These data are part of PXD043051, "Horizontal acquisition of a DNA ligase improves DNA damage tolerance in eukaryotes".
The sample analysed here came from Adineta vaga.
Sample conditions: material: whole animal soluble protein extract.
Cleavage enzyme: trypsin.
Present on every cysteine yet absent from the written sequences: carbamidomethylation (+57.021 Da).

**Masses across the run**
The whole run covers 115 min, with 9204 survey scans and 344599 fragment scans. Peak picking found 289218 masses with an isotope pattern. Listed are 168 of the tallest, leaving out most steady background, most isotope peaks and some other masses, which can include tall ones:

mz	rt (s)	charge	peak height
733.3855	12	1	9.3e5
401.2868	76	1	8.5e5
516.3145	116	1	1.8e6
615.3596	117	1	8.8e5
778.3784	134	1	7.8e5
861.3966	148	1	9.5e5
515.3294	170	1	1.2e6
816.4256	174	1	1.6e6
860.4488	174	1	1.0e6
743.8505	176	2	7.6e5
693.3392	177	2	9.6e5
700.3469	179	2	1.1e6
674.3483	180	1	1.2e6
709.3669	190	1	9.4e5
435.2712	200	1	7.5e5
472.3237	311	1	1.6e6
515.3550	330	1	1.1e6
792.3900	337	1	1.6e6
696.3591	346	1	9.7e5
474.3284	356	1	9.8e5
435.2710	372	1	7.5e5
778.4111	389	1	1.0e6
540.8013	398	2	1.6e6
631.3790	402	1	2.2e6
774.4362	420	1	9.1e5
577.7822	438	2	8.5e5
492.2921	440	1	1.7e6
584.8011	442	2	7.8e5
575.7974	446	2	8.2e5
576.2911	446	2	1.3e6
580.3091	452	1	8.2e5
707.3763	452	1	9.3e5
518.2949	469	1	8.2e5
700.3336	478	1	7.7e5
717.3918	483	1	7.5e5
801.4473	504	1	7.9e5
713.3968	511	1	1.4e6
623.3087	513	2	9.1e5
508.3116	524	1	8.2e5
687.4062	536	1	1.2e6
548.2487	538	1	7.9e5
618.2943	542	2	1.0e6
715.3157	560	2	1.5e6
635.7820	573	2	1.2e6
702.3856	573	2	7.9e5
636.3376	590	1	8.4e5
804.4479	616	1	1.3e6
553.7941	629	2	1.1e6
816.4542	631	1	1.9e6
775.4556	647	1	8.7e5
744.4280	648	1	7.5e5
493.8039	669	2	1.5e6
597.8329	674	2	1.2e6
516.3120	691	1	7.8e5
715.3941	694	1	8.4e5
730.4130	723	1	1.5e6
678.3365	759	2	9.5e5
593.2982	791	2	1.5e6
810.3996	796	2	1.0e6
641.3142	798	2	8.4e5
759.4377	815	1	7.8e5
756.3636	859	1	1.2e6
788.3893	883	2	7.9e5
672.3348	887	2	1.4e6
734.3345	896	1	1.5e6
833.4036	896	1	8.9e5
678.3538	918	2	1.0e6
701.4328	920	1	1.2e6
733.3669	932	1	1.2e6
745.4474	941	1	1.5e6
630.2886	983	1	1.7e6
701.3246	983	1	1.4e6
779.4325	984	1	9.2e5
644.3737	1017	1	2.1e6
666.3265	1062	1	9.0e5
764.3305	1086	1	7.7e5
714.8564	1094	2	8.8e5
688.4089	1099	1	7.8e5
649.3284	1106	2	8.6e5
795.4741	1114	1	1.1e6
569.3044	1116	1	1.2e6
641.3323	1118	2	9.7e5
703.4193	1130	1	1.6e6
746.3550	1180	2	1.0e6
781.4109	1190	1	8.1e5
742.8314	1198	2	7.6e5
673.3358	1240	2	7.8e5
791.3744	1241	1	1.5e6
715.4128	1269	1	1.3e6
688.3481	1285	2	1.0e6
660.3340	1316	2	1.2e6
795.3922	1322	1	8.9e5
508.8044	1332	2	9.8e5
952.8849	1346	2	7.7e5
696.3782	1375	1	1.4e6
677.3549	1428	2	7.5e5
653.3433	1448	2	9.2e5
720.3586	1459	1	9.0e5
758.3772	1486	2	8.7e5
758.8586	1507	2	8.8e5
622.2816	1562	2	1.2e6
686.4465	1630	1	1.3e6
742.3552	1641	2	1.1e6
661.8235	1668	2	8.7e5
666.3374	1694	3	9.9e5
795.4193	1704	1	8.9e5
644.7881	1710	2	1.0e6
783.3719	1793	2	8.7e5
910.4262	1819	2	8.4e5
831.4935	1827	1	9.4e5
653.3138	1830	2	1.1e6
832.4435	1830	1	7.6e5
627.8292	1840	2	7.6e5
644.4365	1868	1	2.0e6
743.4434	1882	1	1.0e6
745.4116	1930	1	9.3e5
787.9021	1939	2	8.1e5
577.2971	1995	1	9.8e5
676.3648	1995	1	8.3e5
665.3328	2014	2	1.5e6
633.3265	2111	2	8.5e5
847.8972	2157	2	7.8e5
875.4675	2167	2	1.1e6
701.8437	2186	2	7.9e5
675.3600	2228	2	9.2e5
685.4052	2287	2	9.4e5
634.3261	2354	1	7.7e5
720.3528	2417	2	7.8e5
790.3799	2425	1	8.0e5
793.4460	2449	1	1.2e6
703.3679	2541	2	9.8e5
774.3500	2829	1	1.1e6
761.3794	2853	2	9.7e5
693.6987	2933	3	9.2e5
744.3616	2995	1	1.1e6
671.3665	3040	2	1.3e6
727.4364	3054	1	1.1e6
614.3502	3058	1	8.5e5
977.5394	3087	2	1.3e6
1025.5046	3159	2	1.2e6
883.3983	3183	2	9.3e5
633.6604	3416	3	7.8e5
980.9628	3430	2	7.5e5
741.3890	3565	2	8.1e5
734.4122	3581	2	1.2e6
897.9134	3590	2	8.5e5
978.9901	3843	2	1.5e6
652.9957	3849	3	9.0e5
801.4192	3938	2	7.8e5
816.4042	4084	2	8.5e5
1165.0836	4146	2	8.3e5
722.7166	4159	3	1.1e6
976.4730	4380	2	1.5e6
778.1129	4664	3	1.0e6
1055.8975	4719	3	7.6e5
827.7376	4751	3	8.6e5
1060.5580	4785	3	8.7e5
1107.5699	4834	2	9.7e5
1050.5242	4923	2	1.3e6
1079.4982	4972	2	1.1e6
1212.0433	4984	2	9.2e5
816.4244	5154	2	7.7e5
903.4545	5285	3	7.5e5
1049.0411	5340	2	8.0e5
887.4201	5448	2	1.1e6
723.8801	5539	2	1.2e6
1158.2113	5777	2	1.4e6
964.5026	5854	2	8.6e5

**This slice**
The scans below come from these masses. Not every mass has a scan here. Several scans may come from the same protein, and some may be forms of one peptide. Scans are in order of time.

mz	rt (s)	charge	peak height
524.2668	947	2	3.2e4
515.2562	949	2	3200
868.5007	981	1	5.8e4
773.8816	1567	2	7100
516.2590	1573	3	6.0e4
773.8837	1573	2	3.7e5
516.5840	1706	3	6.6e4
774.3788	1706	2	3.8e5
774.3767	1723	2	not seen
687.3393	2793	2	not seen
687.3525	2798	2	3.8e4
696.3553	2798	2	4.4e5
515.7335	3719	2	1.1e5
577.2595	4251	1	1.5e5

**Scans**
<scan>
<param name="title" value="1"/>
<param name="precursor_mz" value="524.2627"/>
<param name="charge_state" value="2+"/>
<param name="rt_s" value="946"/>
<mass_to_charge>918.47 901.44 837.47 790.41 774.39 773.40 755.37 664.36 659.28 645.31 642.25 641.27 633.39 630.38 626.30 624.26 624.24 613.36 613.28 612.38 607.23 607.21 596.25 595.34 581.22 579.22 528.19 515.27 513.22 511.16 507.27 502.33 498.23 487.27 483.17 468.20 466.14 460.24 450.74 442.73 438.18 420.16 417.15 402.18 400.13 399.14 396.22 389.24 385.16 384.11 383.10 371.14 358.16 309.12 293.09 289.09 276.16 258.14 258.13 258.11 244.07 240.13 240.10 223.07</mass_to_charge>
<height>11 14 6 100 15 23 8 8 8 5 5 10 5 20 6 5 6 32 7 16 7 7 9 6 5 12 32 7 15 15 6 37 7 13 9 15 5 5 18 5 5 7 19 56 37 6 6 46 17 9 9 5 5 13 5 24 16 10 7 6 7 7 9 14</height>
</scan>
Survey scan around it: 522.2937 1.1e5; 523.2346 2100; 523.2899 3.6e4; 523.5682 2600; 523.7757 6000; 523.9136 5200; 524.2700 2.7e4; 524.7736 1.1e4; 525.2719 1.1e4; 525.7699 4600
Interpreted peaks: 240.10 b_2-H2O, 258.11 b_2, 258.14 y_2-H2O, 276.16 y_2, 289.09 internal QC, 389.24 y_3, 400.13 b_3-H2O, 402.18 internal CQL, 417.15 internal QCQ, 450.74 y_7-H2O++, 502.33 y_4, 515.27 internal CQLI, 528.19 b_4-H2O, 612.38 y_5-H2O, 613.36 y_5-NH3, 630.38 y_5, 641.27 b_5-H2O, 642.25 b_5-NH3, 659.28 b_5, 790.41 y_6, 901.44 y_7-NH3, 918.47 y_7
Proposed sequence: EQCQLIEK (very strong)
Source protein: Uncharacterized protein (QVE165_LOCUS4139, A0A813SR55, Adineta steineri)

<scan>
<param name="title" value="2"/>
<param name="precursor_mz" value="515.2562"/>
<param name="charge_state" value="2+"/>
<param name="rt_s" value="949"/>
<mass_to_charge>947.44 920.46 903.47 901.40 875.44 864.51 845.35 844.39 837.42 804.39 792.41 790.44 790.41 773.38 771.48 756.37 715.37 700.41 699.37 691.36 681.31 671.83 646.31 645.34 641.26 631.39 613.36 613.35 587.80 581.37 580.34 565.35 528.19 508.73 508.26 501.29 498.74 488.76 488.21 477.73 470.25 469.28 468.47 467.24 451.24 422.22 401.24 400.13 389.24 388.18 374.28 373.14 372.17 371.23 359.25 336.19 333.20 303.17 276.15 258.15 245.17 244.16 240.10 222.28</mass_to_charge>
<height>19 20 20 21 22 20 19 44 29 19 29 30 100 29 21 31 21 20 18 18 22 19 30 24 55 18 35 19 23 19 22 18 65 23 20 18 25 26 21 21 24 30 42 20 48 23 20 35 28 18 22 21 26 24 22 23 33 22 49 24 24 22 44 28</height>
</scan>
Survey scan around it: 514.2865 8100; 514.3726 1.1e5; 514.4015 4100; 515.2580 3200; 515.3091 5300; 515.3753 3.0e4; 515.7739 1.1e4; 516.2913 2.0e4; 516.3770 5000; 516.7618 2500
Against scan 1, this peptide measures about 18.01 Da lighter. Shared peaks include that scan's y_2, y_3 and y_6. Moved by the same mass: that scan's b_2 to 240.10, b_5 to 641.26.
Interpreted peaks: 240.10 b_2, 258.15 y_2-H2O, 276.15 y_2, 371.23 y_3-H2O, 389.24 y_3, 400.13 b_3, 528.19 b_4, 613.36 y_5-NH3, 641.26 b_5, 773.38 y_6-NH3, 790.41 y_6
Proposed sequence: [Glu->pyro-Glu]-EQCQLIEK (weak)
Source protein: Uncharacterized protein (QVE165_LOCUS4139, A0A813SR55, Adineta steineri), if the peptide is right

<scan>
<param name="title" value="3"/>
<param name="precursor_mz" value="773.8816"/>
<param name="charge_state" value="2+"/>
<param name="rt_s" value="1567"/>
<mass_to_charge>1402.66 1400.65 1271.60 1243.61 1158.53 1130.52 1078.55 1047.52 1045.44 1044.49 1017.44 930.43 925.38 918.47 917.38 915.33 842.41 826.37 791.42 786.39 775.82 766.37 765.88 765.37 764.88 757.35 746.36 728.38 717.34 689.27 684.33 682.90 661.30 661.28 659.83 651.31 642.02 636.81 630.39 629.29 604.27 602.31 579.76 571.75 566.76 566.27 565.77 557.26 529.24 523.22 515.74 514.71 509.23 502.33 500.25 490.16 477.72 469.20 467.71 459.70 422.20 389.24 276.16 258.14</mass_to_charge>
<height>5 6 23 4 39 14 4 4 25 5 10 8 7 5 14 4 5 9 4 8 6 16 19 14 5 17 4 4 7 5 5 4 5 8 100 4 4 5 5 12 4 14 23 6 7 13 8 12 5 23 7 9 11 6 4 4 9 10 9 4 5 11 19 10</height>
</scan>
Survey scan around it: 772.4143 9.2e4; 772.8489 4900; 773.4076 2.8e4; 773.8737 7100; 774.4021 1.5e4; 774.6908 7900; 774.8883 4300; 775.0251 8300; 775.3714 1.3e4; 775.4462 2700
Against scan 1, the neutral mass is about 499.24 Da heavier. Recurring here: that scan's y_2, y_3, y_4, y_5 and y_7. Moved by the same mass: scan 1's b_2 to 757.35 (b_6 here), b_5 to 1158.53 (b_9 here).
Interpreted peaks: 258.14 y_2-H2O, 276.16 y_2, 389.24 y_3, 500.25 b_4, 502.33 y_4, 514.71 b_8-NH3++, 515.74 y_8-NH3++, 523.22 b_8++, 529.24 internal DREQ, 579.76 b_9++, 602.31 y_9++, 629.29 b_5, 630.39 y_5, 651.31 y_10-NH3++, 659.83 y_10++, 717.34 y_11++, 757.35 b_6, 764.88 parent-H2O++, 765.37 parent-NH3++, 765.88 parent-NH3++ M+1, 917.38 b_7, 918.47 y_7, 1017.44 a_8, 1045.44 b_8, 1047.52 y_8, 1130.52 a_9, 1158.53 b_9, 1243.61 a_10, 1271.60 b_10, 1400.65 b_11
Proposed sequence: LDDREQCQLIEK (very strong)
Source protein: Uncharacterized protein (QVE165_LOCUS4139, A0A813SR55, Adineta steineri)

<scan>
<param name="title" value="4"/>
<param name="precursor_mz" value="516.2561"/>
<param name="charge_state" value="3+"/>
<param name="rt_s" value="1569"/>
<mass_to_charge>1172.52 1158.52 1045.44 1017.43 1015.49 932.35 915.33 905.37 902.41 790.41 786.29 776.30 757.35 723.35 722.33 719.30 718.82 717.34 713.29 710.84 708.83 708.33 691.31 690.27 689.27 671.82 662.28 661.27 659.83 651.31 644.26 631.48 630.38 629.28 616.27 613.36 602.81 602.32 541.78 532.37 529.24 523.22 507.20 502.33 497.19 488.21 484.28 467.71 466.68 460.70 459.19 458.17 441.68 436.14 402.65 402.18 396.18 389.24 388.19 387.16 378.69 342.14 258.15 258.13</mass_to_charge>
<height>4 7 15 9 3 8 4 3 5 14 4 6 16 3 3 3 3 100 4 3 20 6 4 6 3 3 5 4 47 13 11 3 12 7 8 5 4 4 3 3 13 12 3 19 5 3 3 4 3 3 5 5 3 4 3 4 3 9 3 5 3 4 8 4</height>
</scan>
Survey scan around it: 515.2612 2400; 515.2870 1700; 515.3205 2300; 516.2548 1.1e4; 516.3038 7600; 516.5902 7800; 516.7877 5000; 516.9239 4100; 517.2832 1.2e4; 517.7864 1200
The same neutral mass as scan 3, in a different charge state and at about the same time. Recurring here: that scan's b_8++, b_9, y_3, y_4, y_5, y_9++, y_10++ and y_11++.
Interpreted peaks: 258.15 y_2-H2O, 387.16 internal DDR, 389.24 y_3, 402.18 internal CQL, 459.19 b_7++, 484.28 internal QLIE, 502.33 y_4, 523.22 b_8++, 529.24 internal DREQ, 602.32 y_9++, 613.36 y_5-NH3, 629.28 b_5, 630.38 y_5, 651.31 y_10-NH3++, 659.83 y_10++, 708.33 y_11-H2O++, 708.83 y_11-NH3++, 717.34 y_11++, 757.35 b_6, 790.41 y_6, 1045.44 b_8, 1158.52 b_9
Proposed sequence: LDDREQCQLIEK (very strong)
Source protein: Uncharacterized protein (QVE165_LOCUS4139, A0A813SR55, Adineta steineri)

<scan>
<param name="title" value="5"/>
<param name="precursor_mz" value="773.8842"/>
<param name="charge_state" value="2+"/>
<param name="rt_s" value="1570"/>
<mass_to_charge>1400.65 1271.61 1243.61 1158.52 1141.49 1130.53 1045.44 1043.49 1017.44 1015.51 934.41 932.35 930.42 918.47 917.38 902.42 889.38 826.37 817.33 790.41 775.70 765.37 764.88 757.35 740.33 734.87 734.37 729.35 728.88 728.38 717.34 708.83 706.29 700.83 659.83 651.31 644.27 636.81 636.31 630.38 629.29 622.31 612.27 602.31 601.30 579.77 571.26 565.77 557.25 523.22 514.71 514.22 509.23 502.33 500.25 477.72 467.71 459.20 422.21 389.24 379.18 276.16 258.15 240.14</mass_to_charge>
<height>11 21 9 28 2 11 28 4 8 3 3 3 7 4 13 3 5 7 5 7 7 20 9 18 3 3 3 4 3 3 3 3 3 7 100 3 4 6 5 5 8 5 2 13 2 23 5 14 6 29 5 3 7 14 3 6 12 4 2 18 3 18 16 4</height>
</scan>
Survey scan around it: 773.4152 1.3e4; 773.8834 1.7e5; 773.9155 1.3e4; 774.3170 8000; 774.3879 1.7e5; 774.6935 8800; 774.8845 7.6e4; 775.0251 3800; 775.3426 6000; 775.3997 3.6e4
The same precursor as scan 3 and at about the same time. The peaks in common include that scan's y_2, y_3, y_4, y_5, y_7, y_9++, y_10++ and y_11++.
Interpreted peaks: 258.15 y_2-H2O, 276.16 y_2, 379.18 b_6++, 389.24 y_3, 459.20 b_7++, 500.25 b_4, 502.33 y_4, 514.22 b_8-H2O++, 514.71 b_8-NH3++, 523.22 b_8++, 571.26 b_9-NH3++, 579.77 b_9++, 602.31 y_9++, 612.27 b_5-NH3, 629.29 b_5, 630.38 y_5, 636.31 b_10++, 636.81 b_10++ M+1, 651.31 y_10-NH3++, 659.83 y_10++, 700.83 b_11++, 708.83 y_11-NH3++, 717.34 y_11++, 729.35 a_6, 740.33 b_6-NH3, 757.35 b_6, 764.88 parent-H2O++, 765.37 parent-NH3++, 790.41 y_6, 889.38 a_7, 917.38 b_7, 918.47 y_7, 1017.44 a_8, 1045.44 b_8, 1130.53 a_9, 1141.49 b_9-NH3, 1158.52 b_9, 1243.61 a_10, 1271.61 b_10, 1400.65 b_11
Proposed sequence: LDDREQCQLIEK (very strong)
Source protein: Uncharacterized protein (QVE165_LOCUS4139, A0A813SR55, Adineta steineri)

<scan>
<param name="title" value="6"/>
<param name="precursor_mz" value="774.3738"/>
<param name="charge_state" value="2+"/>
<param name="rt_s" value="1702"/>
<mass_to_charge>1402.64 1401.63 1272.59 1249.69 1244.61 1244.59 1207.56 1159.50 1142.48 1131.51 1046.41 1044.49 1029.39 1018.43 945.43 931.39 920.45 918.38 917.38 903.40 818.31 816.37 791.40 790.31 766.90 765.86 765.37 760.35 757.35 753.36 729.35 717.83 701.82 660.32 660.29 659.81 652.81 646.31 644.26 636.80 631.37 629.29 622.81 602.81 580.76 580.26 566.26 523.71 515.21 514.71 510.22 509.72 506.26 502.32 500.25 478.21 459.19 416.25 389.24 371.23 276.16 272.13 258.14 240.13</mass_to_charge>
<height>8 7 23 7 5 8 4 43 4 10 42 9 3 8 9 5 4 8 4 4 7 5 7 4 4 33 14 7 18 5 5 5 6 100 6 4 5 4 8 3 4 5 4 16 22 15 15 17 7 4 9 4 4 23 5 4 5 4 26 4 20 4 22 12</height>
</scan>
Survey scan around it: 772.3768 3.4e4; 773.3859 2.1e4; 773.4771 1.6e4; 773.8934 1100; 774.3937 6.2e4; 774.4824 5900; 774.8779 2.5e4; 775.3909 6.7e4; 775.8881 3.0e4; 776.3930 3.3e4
Against scan 5, this peptide measures about 0.98 Da heavier. Recurring here: scan 5's b_4, b_5, b_6, b_7, b_7++, y_2, y_3 and y_4. Shifted by that mass, divided by the ion's charge: that scan's b_8 to 1046.41, b_8++ to 523.71, b_9 to 1159.50, b_9++ to 580.26, b_10 to 1272.59.
Interpreted peaks: 258.14 y_2-H2O, 272.13 internal DR, 276.16 y_2, 371.23 y_3-H2O, 389.24 y_3, 459.19 b_7++, 500.25 b_4, 502.32 y_4, 514.71 b_8-H2O++, 523.71 b_8++, 580.26 b_9++, 602.81 y_9++, 629.29 b_5, 631.37 y_5, 636.80 b_10++, 660.32 y_10++, 717.83 y_11++, 729.35 a_6, 757.35 b_6, 765.37 parent-H2O++, 765.86 parent-NH3++, 791.40 y_6, 917.38 b_7, 1018.43 a_8, 1029.39 b_8-NH3, 1046.41 b_8, 1131.51 a_9, 1142.48 b_9-NH3, 1159.50 b_9, 1244.59 a_10, 1272.59 b_10, 1401.63 b_11, 1402.64 b_11 M+1
Proposed sequence: LDDREQCQ[Deamidated]LIEK (very strong)
Source protein: Uncharacterized protein (QVE165_LOCUS4139, A0A813SR55, Adineta steineri)

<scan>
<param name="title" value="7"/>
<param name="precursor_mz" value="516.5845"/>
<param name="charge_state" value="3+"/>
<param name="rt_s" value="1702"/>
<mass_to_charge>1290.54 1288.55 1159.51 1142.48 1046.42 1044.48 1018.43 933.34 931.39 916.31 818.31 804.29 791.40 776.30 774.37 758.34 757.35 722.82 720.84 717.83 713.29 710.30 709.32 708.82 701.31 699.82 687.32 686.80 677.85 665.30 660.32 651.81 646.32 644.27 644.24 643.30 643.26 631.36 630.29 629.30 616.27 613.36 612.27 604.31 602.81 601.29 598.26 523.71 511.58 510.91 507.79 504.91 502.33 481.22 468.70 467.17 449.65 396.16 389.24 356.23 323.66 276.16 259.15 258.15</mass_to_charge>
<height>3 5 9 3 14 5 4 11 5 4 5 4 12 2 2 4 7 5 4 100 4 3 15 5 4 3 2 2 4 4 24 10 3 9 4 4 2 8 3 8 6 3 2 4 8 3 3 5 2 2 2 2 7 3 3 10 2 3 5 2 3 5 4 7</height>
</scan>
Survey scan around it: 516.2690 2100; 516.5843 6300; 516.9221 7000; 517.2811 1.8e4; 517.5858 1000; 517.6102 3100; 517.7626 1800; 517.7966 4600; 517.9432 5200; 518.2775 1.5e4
Same neutral mass as scan 6, at another charge and at about the same time. Shared peaks include that scan's y_2, y_3, y_4, y_5, y_6, y_9++, y_10++ and y_11++.
Interpreted peaks: 258.15 y_2-H2O, 276.16 y_2, 389.24 y_3, 502.33 y_4, 510.91 parent-NH3+++, 523.71 b_8++, 601.29 a_5, 602.81 y_9++, 612.27 b_5-NH3, 613.36 y_5-H2O, 629.30 b_5, 631.36 y_5, 651.81 y_10-NH3++, 660.32 y_10++, 701.31 b_11++, 708.82 y_11-H2O++, 709.32 y_11-NH3++, 717.83 y_11++, 757.35 b_6, 774.37 y_6-NH3, 791.40 y_6, 1018.43 a_8, 1046.42 b_8, 1142.48 b_9-NH3, 1159.51 b_9
Proposed sequence: LDDREQCQ[Deamidated]LIEK (very strong)
Source protein: Uncharacterized protein (QVE165_LOCUS4139, A0A813SR55, Adineta steineri)

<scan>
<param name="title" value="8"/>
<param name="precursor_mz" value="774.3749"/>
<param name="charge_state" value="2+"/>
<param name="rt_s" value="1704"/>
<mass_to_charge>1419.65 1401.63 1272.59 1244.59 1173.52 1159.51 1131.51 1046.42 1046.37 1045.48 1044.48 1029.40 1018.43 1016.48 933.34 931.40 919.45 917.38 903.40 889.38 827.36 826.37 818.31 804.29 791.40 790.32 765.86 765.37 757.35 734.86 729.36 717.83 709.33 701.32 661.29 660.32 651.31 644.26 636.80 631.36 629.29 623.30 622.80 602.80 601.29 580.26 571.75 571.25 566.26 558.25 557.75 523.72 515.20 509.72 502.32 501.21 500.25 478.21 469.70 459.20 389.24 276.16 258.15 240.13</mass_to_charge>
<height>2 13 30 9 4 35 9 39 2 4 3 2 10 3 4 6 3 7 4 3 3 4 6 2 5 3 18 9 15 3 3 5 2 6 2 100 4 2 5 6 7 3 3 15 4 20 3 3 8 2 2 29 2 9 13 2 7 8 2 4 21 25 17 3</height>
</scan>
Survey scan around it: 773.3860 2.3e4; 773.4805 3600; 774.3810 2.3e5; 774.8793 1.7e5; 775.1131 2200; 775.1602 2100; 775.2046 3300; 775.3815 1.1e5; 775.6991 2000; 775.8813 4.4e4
The same precursor as scan 6 and at about the same time. Recurring here: that scan's y_2, y_3, y_4, y_5, y_6, y_9++, y_10++ and y_11++.
Interpreted peaks: 258.15 y_2-H2O, 276.16 y_2, 389.24 y_3, 459.20 b_7++, 500.25 b_4, 502.32 y_4, 515.20 b_8-NH3++, 523.72 b_8++, 571.25 b_9-H2O++, 571.75 b_9-NH3++, 580.26 b_9++, 601.29 a_5, 602.80 y_9++, 629.29 b_5, 631.36 y_5, 636.80 b_10++, 651.31 y_10-H2O++, 660.32 y_10++, 701.32 b_11++, 709.33 y_11-NH3++, 717.83 y_11++, 729.36 a_6, 757.35 b_6, 765.37 parent-H2O++, 765.86 parent-NH3++, 791.40 y_6, 889.38 a_7, 917.38 b_7, 919.45 y_7, 1018.43 a_8, 1029.40 b_8-NH3, 1046.42 b_8, 1131.51 a_9, 1159.51 b_9, 1244.59 a_10, 1272.59 b_10, 1401.63 b_11
Proposed sequence: LDDREQCQ[Deamidated]LIEK (very strong)
Source protein: Uncharacterized protein (QVE165_LOCUS4139, A0A813SR55, Adineta steineri)

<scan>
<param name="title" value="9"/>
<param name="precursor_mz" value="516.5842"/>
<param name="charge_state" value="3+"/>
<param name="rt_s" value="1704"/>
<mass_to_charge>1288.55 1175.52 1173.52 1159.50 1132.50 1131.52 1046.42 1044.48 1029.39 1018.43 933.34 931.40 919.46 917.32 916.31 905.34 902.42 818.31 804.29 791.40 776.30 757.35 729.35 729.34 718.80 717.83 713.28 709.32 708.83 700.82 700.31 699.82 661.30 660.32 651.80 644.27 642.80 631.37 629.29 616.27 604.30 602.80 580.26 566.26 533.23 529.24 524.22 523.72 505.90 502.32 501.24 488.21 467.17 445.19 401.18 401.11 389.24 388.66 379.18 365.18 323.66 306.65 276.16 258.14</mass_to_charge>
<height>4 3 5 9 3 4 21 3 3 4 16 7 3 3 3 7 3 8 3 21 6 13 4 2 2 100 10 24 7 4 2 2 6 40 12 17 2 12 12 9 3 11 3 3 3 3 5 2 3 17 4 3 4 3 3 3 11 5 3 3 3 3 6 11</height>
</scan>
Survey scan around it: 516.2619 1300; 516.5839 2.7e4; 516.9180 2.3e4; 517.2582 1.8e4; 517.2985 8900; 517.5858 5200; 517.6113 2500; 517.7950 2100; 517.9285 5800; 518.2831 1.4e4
Same precursor as scan 7 and at about the same time. Recurring here: that scan's y_2, y_3, y_4, y_5, y_6, y_9++, y_10++ and y_11++.
Interpreted peaks: 258.14 y_2-H2O, 276.16 y_2, 379.18 b_6++, 389.24 y_3, 401.18 internal DRE, 502.32 y_4, 523.72 b_8++, 529.24 internal DREQ, 580.26 b_9++, 602.80 y_9++, 629.29 b_5, 631.37 y_5, 651.80 y_10-NH3++, 660.32 y_10++, 708.83 y_11-H2O++, 709.32 y_11-NH3++, 717.83 y_11++, 729.35 a_6, 757.35 b_6, 791.40 y_6, 902.42 y_7-NH3, 919.46 y_7, 1018.43 a_8, 1029.39 b_8-NH3, 1046.42 b_8, 1159.50 b_9
Proposed sequence: LDDREQCQ[Deamidated]LIEK (very strong)
Source protein: Uncharacterized protein (QVE165_LOCUS4139, A0A813SR55, Adineta steineri)

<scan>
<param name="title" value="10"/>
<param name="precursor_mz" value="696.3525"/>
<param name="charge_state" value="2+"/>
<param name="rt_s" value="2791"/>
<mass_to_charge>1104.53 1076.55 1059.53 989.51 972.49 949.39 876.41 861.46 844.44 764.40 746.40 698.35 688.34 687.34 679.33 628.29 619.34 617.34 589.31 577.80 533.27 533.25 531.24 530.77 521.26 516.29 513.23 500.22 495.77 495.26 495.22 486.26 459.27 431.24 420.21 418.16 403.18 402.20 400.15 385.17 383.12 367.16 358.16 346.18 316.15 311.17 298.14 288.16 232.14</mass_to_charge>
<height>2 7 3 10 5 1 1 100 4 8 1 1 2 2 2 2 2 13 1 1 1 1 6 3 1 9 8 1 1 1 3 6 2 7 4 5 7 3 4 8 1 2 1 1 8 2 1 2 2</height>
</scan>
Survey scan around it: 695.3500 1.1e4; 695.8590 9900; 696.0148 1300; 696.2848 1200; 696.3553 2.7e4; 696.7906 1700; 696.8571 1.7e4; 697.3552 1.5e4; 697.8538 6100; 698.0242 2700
Interpreted peaks: 232.14 y_2, 288.16 a_3, 298.14 b_3-H2O, 316.15 b_3, 346.18 internal PFT, 385.17 b_4-H2O, 403.18 b_4, 431.24 y_8++, 459.27 y_4, 486.26 y_9-H2O++, 495.26 y_9++, 495.77 y_9++ M+1, 513.23 b_5-H2O, 516.29 y_5, 531.24 b_5, 617.34 y_6, 628.29 b_6, 687.34 parent-H2O++, 746.40 y_7-H2O, 764.40 y_7, 844.44 y_8-NH3, 861.46 y_8, 876.41 b_8, 972.49 y_9-NH3, 989.51 y_9, 1059.53 y_10-NH3, 1076.55 y_10
Proposed sequence: SDLSQPFTGNIGR (very strong)
Source protein: Uncharacterized protein (QVE165_LOCUS4139, A0A813SR55, Adineta steineri)

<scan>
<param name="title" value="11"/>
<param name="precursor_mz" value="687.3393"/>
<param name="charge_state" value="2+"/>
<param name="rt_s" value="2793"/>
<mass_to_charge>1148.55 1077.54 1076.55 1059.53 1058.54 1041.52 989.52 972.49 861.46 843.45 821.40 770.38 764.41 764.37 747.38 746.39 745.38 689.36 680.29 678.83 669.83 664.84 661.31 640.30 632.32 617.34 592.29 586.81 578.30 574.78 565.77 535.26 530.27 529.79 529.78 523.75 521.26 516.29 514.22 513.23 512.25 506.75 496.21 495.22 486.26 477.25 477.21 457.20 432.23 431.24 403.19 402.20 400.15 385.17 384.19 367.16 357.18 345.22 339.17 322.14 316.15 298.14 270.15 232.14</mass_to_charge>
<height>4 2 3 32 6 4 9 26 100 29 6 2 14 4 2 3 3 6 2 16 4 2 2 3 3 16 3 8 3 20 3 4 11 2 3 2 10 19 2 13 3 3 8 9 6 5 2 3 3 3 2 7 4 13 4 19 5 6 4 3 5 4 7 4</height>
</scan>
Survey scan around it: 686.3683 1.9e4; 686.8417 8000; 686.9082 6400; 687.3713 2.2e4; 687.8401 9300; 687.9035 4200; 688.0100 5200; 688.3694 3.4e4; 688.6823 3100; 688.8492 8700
Against scan 10, the neutral mass is about 18.03 Da lighter. Shared peaks include that scan's b_3, y_2, y_5, y_6, y_7, y_8, y_8++ and y_9. Shifted by that mass: that scan's y_10 to 1058.54.
Interpreted peaks: 232.14 y_2, 298.14 b_3-H2O, 316.15 b_3, 345.22 y_3, 357.18 a_4, 367.16 b_4-H2O, 385.17 b_4, 431.24 y_8++, 486.26 y_9-H2O++, 495.22 b_5-H2O, 496.21 b_5-NH3, 513.23 b_5, 516.29 y_5, 521.26 y_10-NH3++, 529.78 y_10++, 617.34 y_6, 678.83 parent-NH3++, 746.39 y_7-H2O, 747.38 y_7-NH3, 764.41 y_7, 843.45 y_8-H2O, 861.46 y_8, 972.49 y_9-NH3, 989.52 y_9, 1041.52 y_10-NH3, 1058.54 y_10
Proposed sequence: SDLS[Dehydrated]QPFTGNIGR (strong)
Source protein: Uncharacterized protein (QVE165_LOCUS4139, A0A813SR55, Adineta steineri)

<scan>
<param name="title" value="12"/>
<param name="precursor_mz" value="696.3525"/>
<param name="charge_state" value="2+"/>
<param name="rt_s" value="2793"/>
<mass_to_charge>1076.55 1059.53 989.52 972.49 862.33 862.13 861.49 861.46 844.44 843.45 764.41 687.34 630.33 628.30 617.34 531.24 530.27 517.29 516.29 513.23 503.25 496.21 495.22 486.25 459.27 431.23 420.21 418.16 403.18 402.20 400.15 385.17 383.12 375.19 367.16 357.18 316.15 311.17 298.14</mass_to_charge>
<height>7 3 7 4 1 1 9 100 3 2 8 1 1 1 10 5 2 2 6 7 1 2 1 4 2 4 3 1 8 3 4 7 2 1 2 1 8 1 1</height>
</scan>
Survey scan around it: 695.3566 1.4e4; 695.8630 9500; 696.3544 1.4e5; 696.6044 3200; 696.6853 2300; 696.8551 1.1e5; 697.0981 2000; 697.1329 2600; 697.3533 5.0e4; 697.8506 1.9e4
Same precursor as scan 10 and at about the same time. The peaks in common include scan 10's y_4, y_5, y_6, y_7, y_8, y_8++, y_9 and y_10.
Interpreted peaks: 298.14 b_3-H2O, 316.15 b_3, 375.19 a_4, 385.17 b_4-H2O, 403.18 b_4, 431.23 y_8++, 459.27 y_4, 486.25 y_9-H2O++, 503.25 a_5, 513.23 b_5-H2O, 516.29 y_5, 530.27 y_10-NH3++, 531.24 b_5, 617.34 y_6, 628.30 b_6, 630.33 internal PFTGNI, 687.34 parent-H2O++, 764.41 y_7, 843.45 y_8-H2O, 844.44 y_8-NH3, 861.46 y_8, 972.49 y_9-NH3, 989.52 y_9, 1059.53 y_10-NH3, 1076.55 y_10
Proposed sequence: SDLSQPFTGNIGR (very strong)
Source protein: Uncharacterized protein (QVE165_LOCUS4139, A0A813SR55, Adineta steineri)

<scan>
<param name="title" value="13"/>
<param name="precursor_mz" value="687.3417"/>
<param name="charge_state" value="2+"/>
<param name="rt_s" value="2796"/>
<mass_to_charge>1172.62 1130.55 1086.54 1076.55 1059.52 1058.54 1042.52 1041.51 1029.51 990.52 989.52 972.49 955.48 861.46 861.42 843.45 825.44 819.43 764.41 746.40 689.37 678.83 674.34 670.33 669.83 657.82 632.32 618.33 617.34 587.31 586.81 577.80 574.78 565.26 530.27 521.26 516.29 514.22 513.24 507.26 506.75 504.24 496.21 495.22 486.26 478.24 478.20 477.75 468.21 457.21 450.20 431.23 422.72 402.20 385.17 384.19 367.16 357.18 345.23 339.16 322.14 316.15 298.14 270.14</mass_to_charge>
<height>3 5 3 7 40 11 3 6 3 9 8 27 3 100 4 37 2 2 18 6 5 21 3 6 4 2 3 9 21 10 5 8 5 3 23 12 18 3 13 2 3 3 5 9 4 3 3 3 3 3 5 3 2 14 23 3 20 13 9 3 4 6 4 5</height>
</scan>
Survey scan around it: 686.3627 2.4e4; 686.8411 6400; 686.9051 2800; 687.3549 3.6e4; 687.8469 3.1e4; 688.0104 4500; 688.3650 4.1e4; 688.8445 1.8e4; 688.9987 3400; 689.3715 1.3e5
Interpreted peaks: 298.14 b_3-H2O, 316.15 b_3, 345.23 y_3, 357.18 a_4, 367.16 b_4-H2O, 385.17 b_4, 422.72 y_8-NH3++, 431.23 y_8++, 486.26 y_9-H2O++, 495.22 b_5-H2O, 496.21 b_5-NH3, 513.24 b_5, 516.29 y_5, 521.26 y_10-NH3++, 577.80 y_11-NH3++, 617.34 y_6, 678.83 parent-NH3++, 746.40 y_7-H2O, 764.41 y_7, 843.45 y_8-H2O, 861.46 y_8, 972.49 y_9-NH3, 989.52 y_9, 990.52 y_9 M+1, 1041.51 y_10-NH3, 1058.54 y_10
Proposed sequence: SDLS[Dehydrated]QPFTGNIGR (very weak) / S[Dehydrated]DLSQPFTGNIGR (very weak) / SD[Dehydrated]LSQPFTGNIGR (very weak)
The fragments leave the site open.
Source protein: Uncharacterized protein (QVE165_LOCUS4139, A0A813SR55, Adineta steineri)

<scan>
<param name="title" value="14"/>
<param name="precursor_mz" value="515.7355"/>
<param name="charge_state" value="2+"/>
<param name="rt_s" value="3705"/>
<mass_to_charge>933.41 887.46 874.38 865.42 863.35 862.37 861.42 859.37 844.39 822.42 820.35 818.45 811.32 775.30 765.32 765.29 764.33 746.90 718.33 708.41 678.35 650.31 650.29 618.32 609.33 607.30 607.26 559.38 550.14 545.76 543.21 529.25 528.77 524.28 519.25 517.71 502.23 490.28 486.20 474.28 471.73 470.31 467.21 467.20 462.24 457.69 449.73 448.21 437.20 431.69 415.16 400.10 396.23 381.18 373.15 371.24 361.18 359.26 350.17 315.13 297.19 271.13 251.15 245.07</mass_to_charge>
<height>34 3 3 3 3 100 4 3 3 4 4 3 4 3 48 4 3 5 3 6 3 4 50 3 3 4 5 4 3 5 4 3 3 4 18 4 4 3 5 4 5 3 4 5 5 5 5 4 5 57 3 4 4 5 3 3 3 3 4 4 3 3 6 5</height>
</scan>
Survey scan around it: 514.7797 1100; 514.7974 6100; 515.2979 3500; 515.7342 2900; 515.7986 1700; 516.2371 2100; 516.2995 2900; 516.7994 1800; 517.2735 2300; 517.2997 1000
Interpreted peaks: none made
Proposed sequence: unidentified

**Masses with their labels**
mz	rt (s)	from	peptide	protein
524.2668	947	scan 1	EQCQLIEK	Uncharacterized protein (A0A813SR55)
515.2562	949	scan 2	[Glu->pyro-Glu]-EQCQLIEK (uncertain)	Uncharacterized protein (A0A813SR55), if the peptide is right
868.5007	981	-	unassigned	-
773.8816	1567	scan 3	LDDREQCQLIEK	Uncharacterized protein (A0A813SR55)
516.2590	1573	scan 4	LDDREQCQLIEK	Uncharacterized protein (A0A813SR55)
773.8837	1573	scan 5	LDDREQCQLIEK	Uncharacterized protein (A0A813SR55)
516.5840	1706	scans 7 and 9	LDDREQCQ[Deamidated]LIEK	Uncharacterized protein (A0A813SR55)
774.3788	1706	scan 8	LDDREQCQ[Deamidated]LIEK	Uncharacterized protein (A0A813SR55)
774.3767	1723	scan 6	LDDREQCQ[Deamidated]LIEK	Uncharacterized protein (A0A813SR55)
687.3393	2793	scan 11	SDLS[Dehydrated]QPFTGNIGR	Uncharacterized protein (A0A813SR55)
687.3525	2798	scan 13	SDLS[Dehydrated]QPFTGNIGR (site uncertain)	Uncharacterized protein (A0A813SR55)
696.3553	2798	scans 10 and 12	SDLSQPFTGNIGR	Uncharacterized protein (A0A813SR55)
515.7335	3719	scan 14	unassigned	-
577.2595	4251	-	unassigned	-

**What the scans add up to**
- Scans 1, 3, 4, 5, 6, 7, 8, 9, 10, 11, 12 and 13: 3 peptides of Uncharacterized protein (QVE165_LOCUS4139, A0A813SR55, Adineta steineri). These scans cover residues 201-213 and 332-343 of its 689 residues. Scan 2 may belong here too.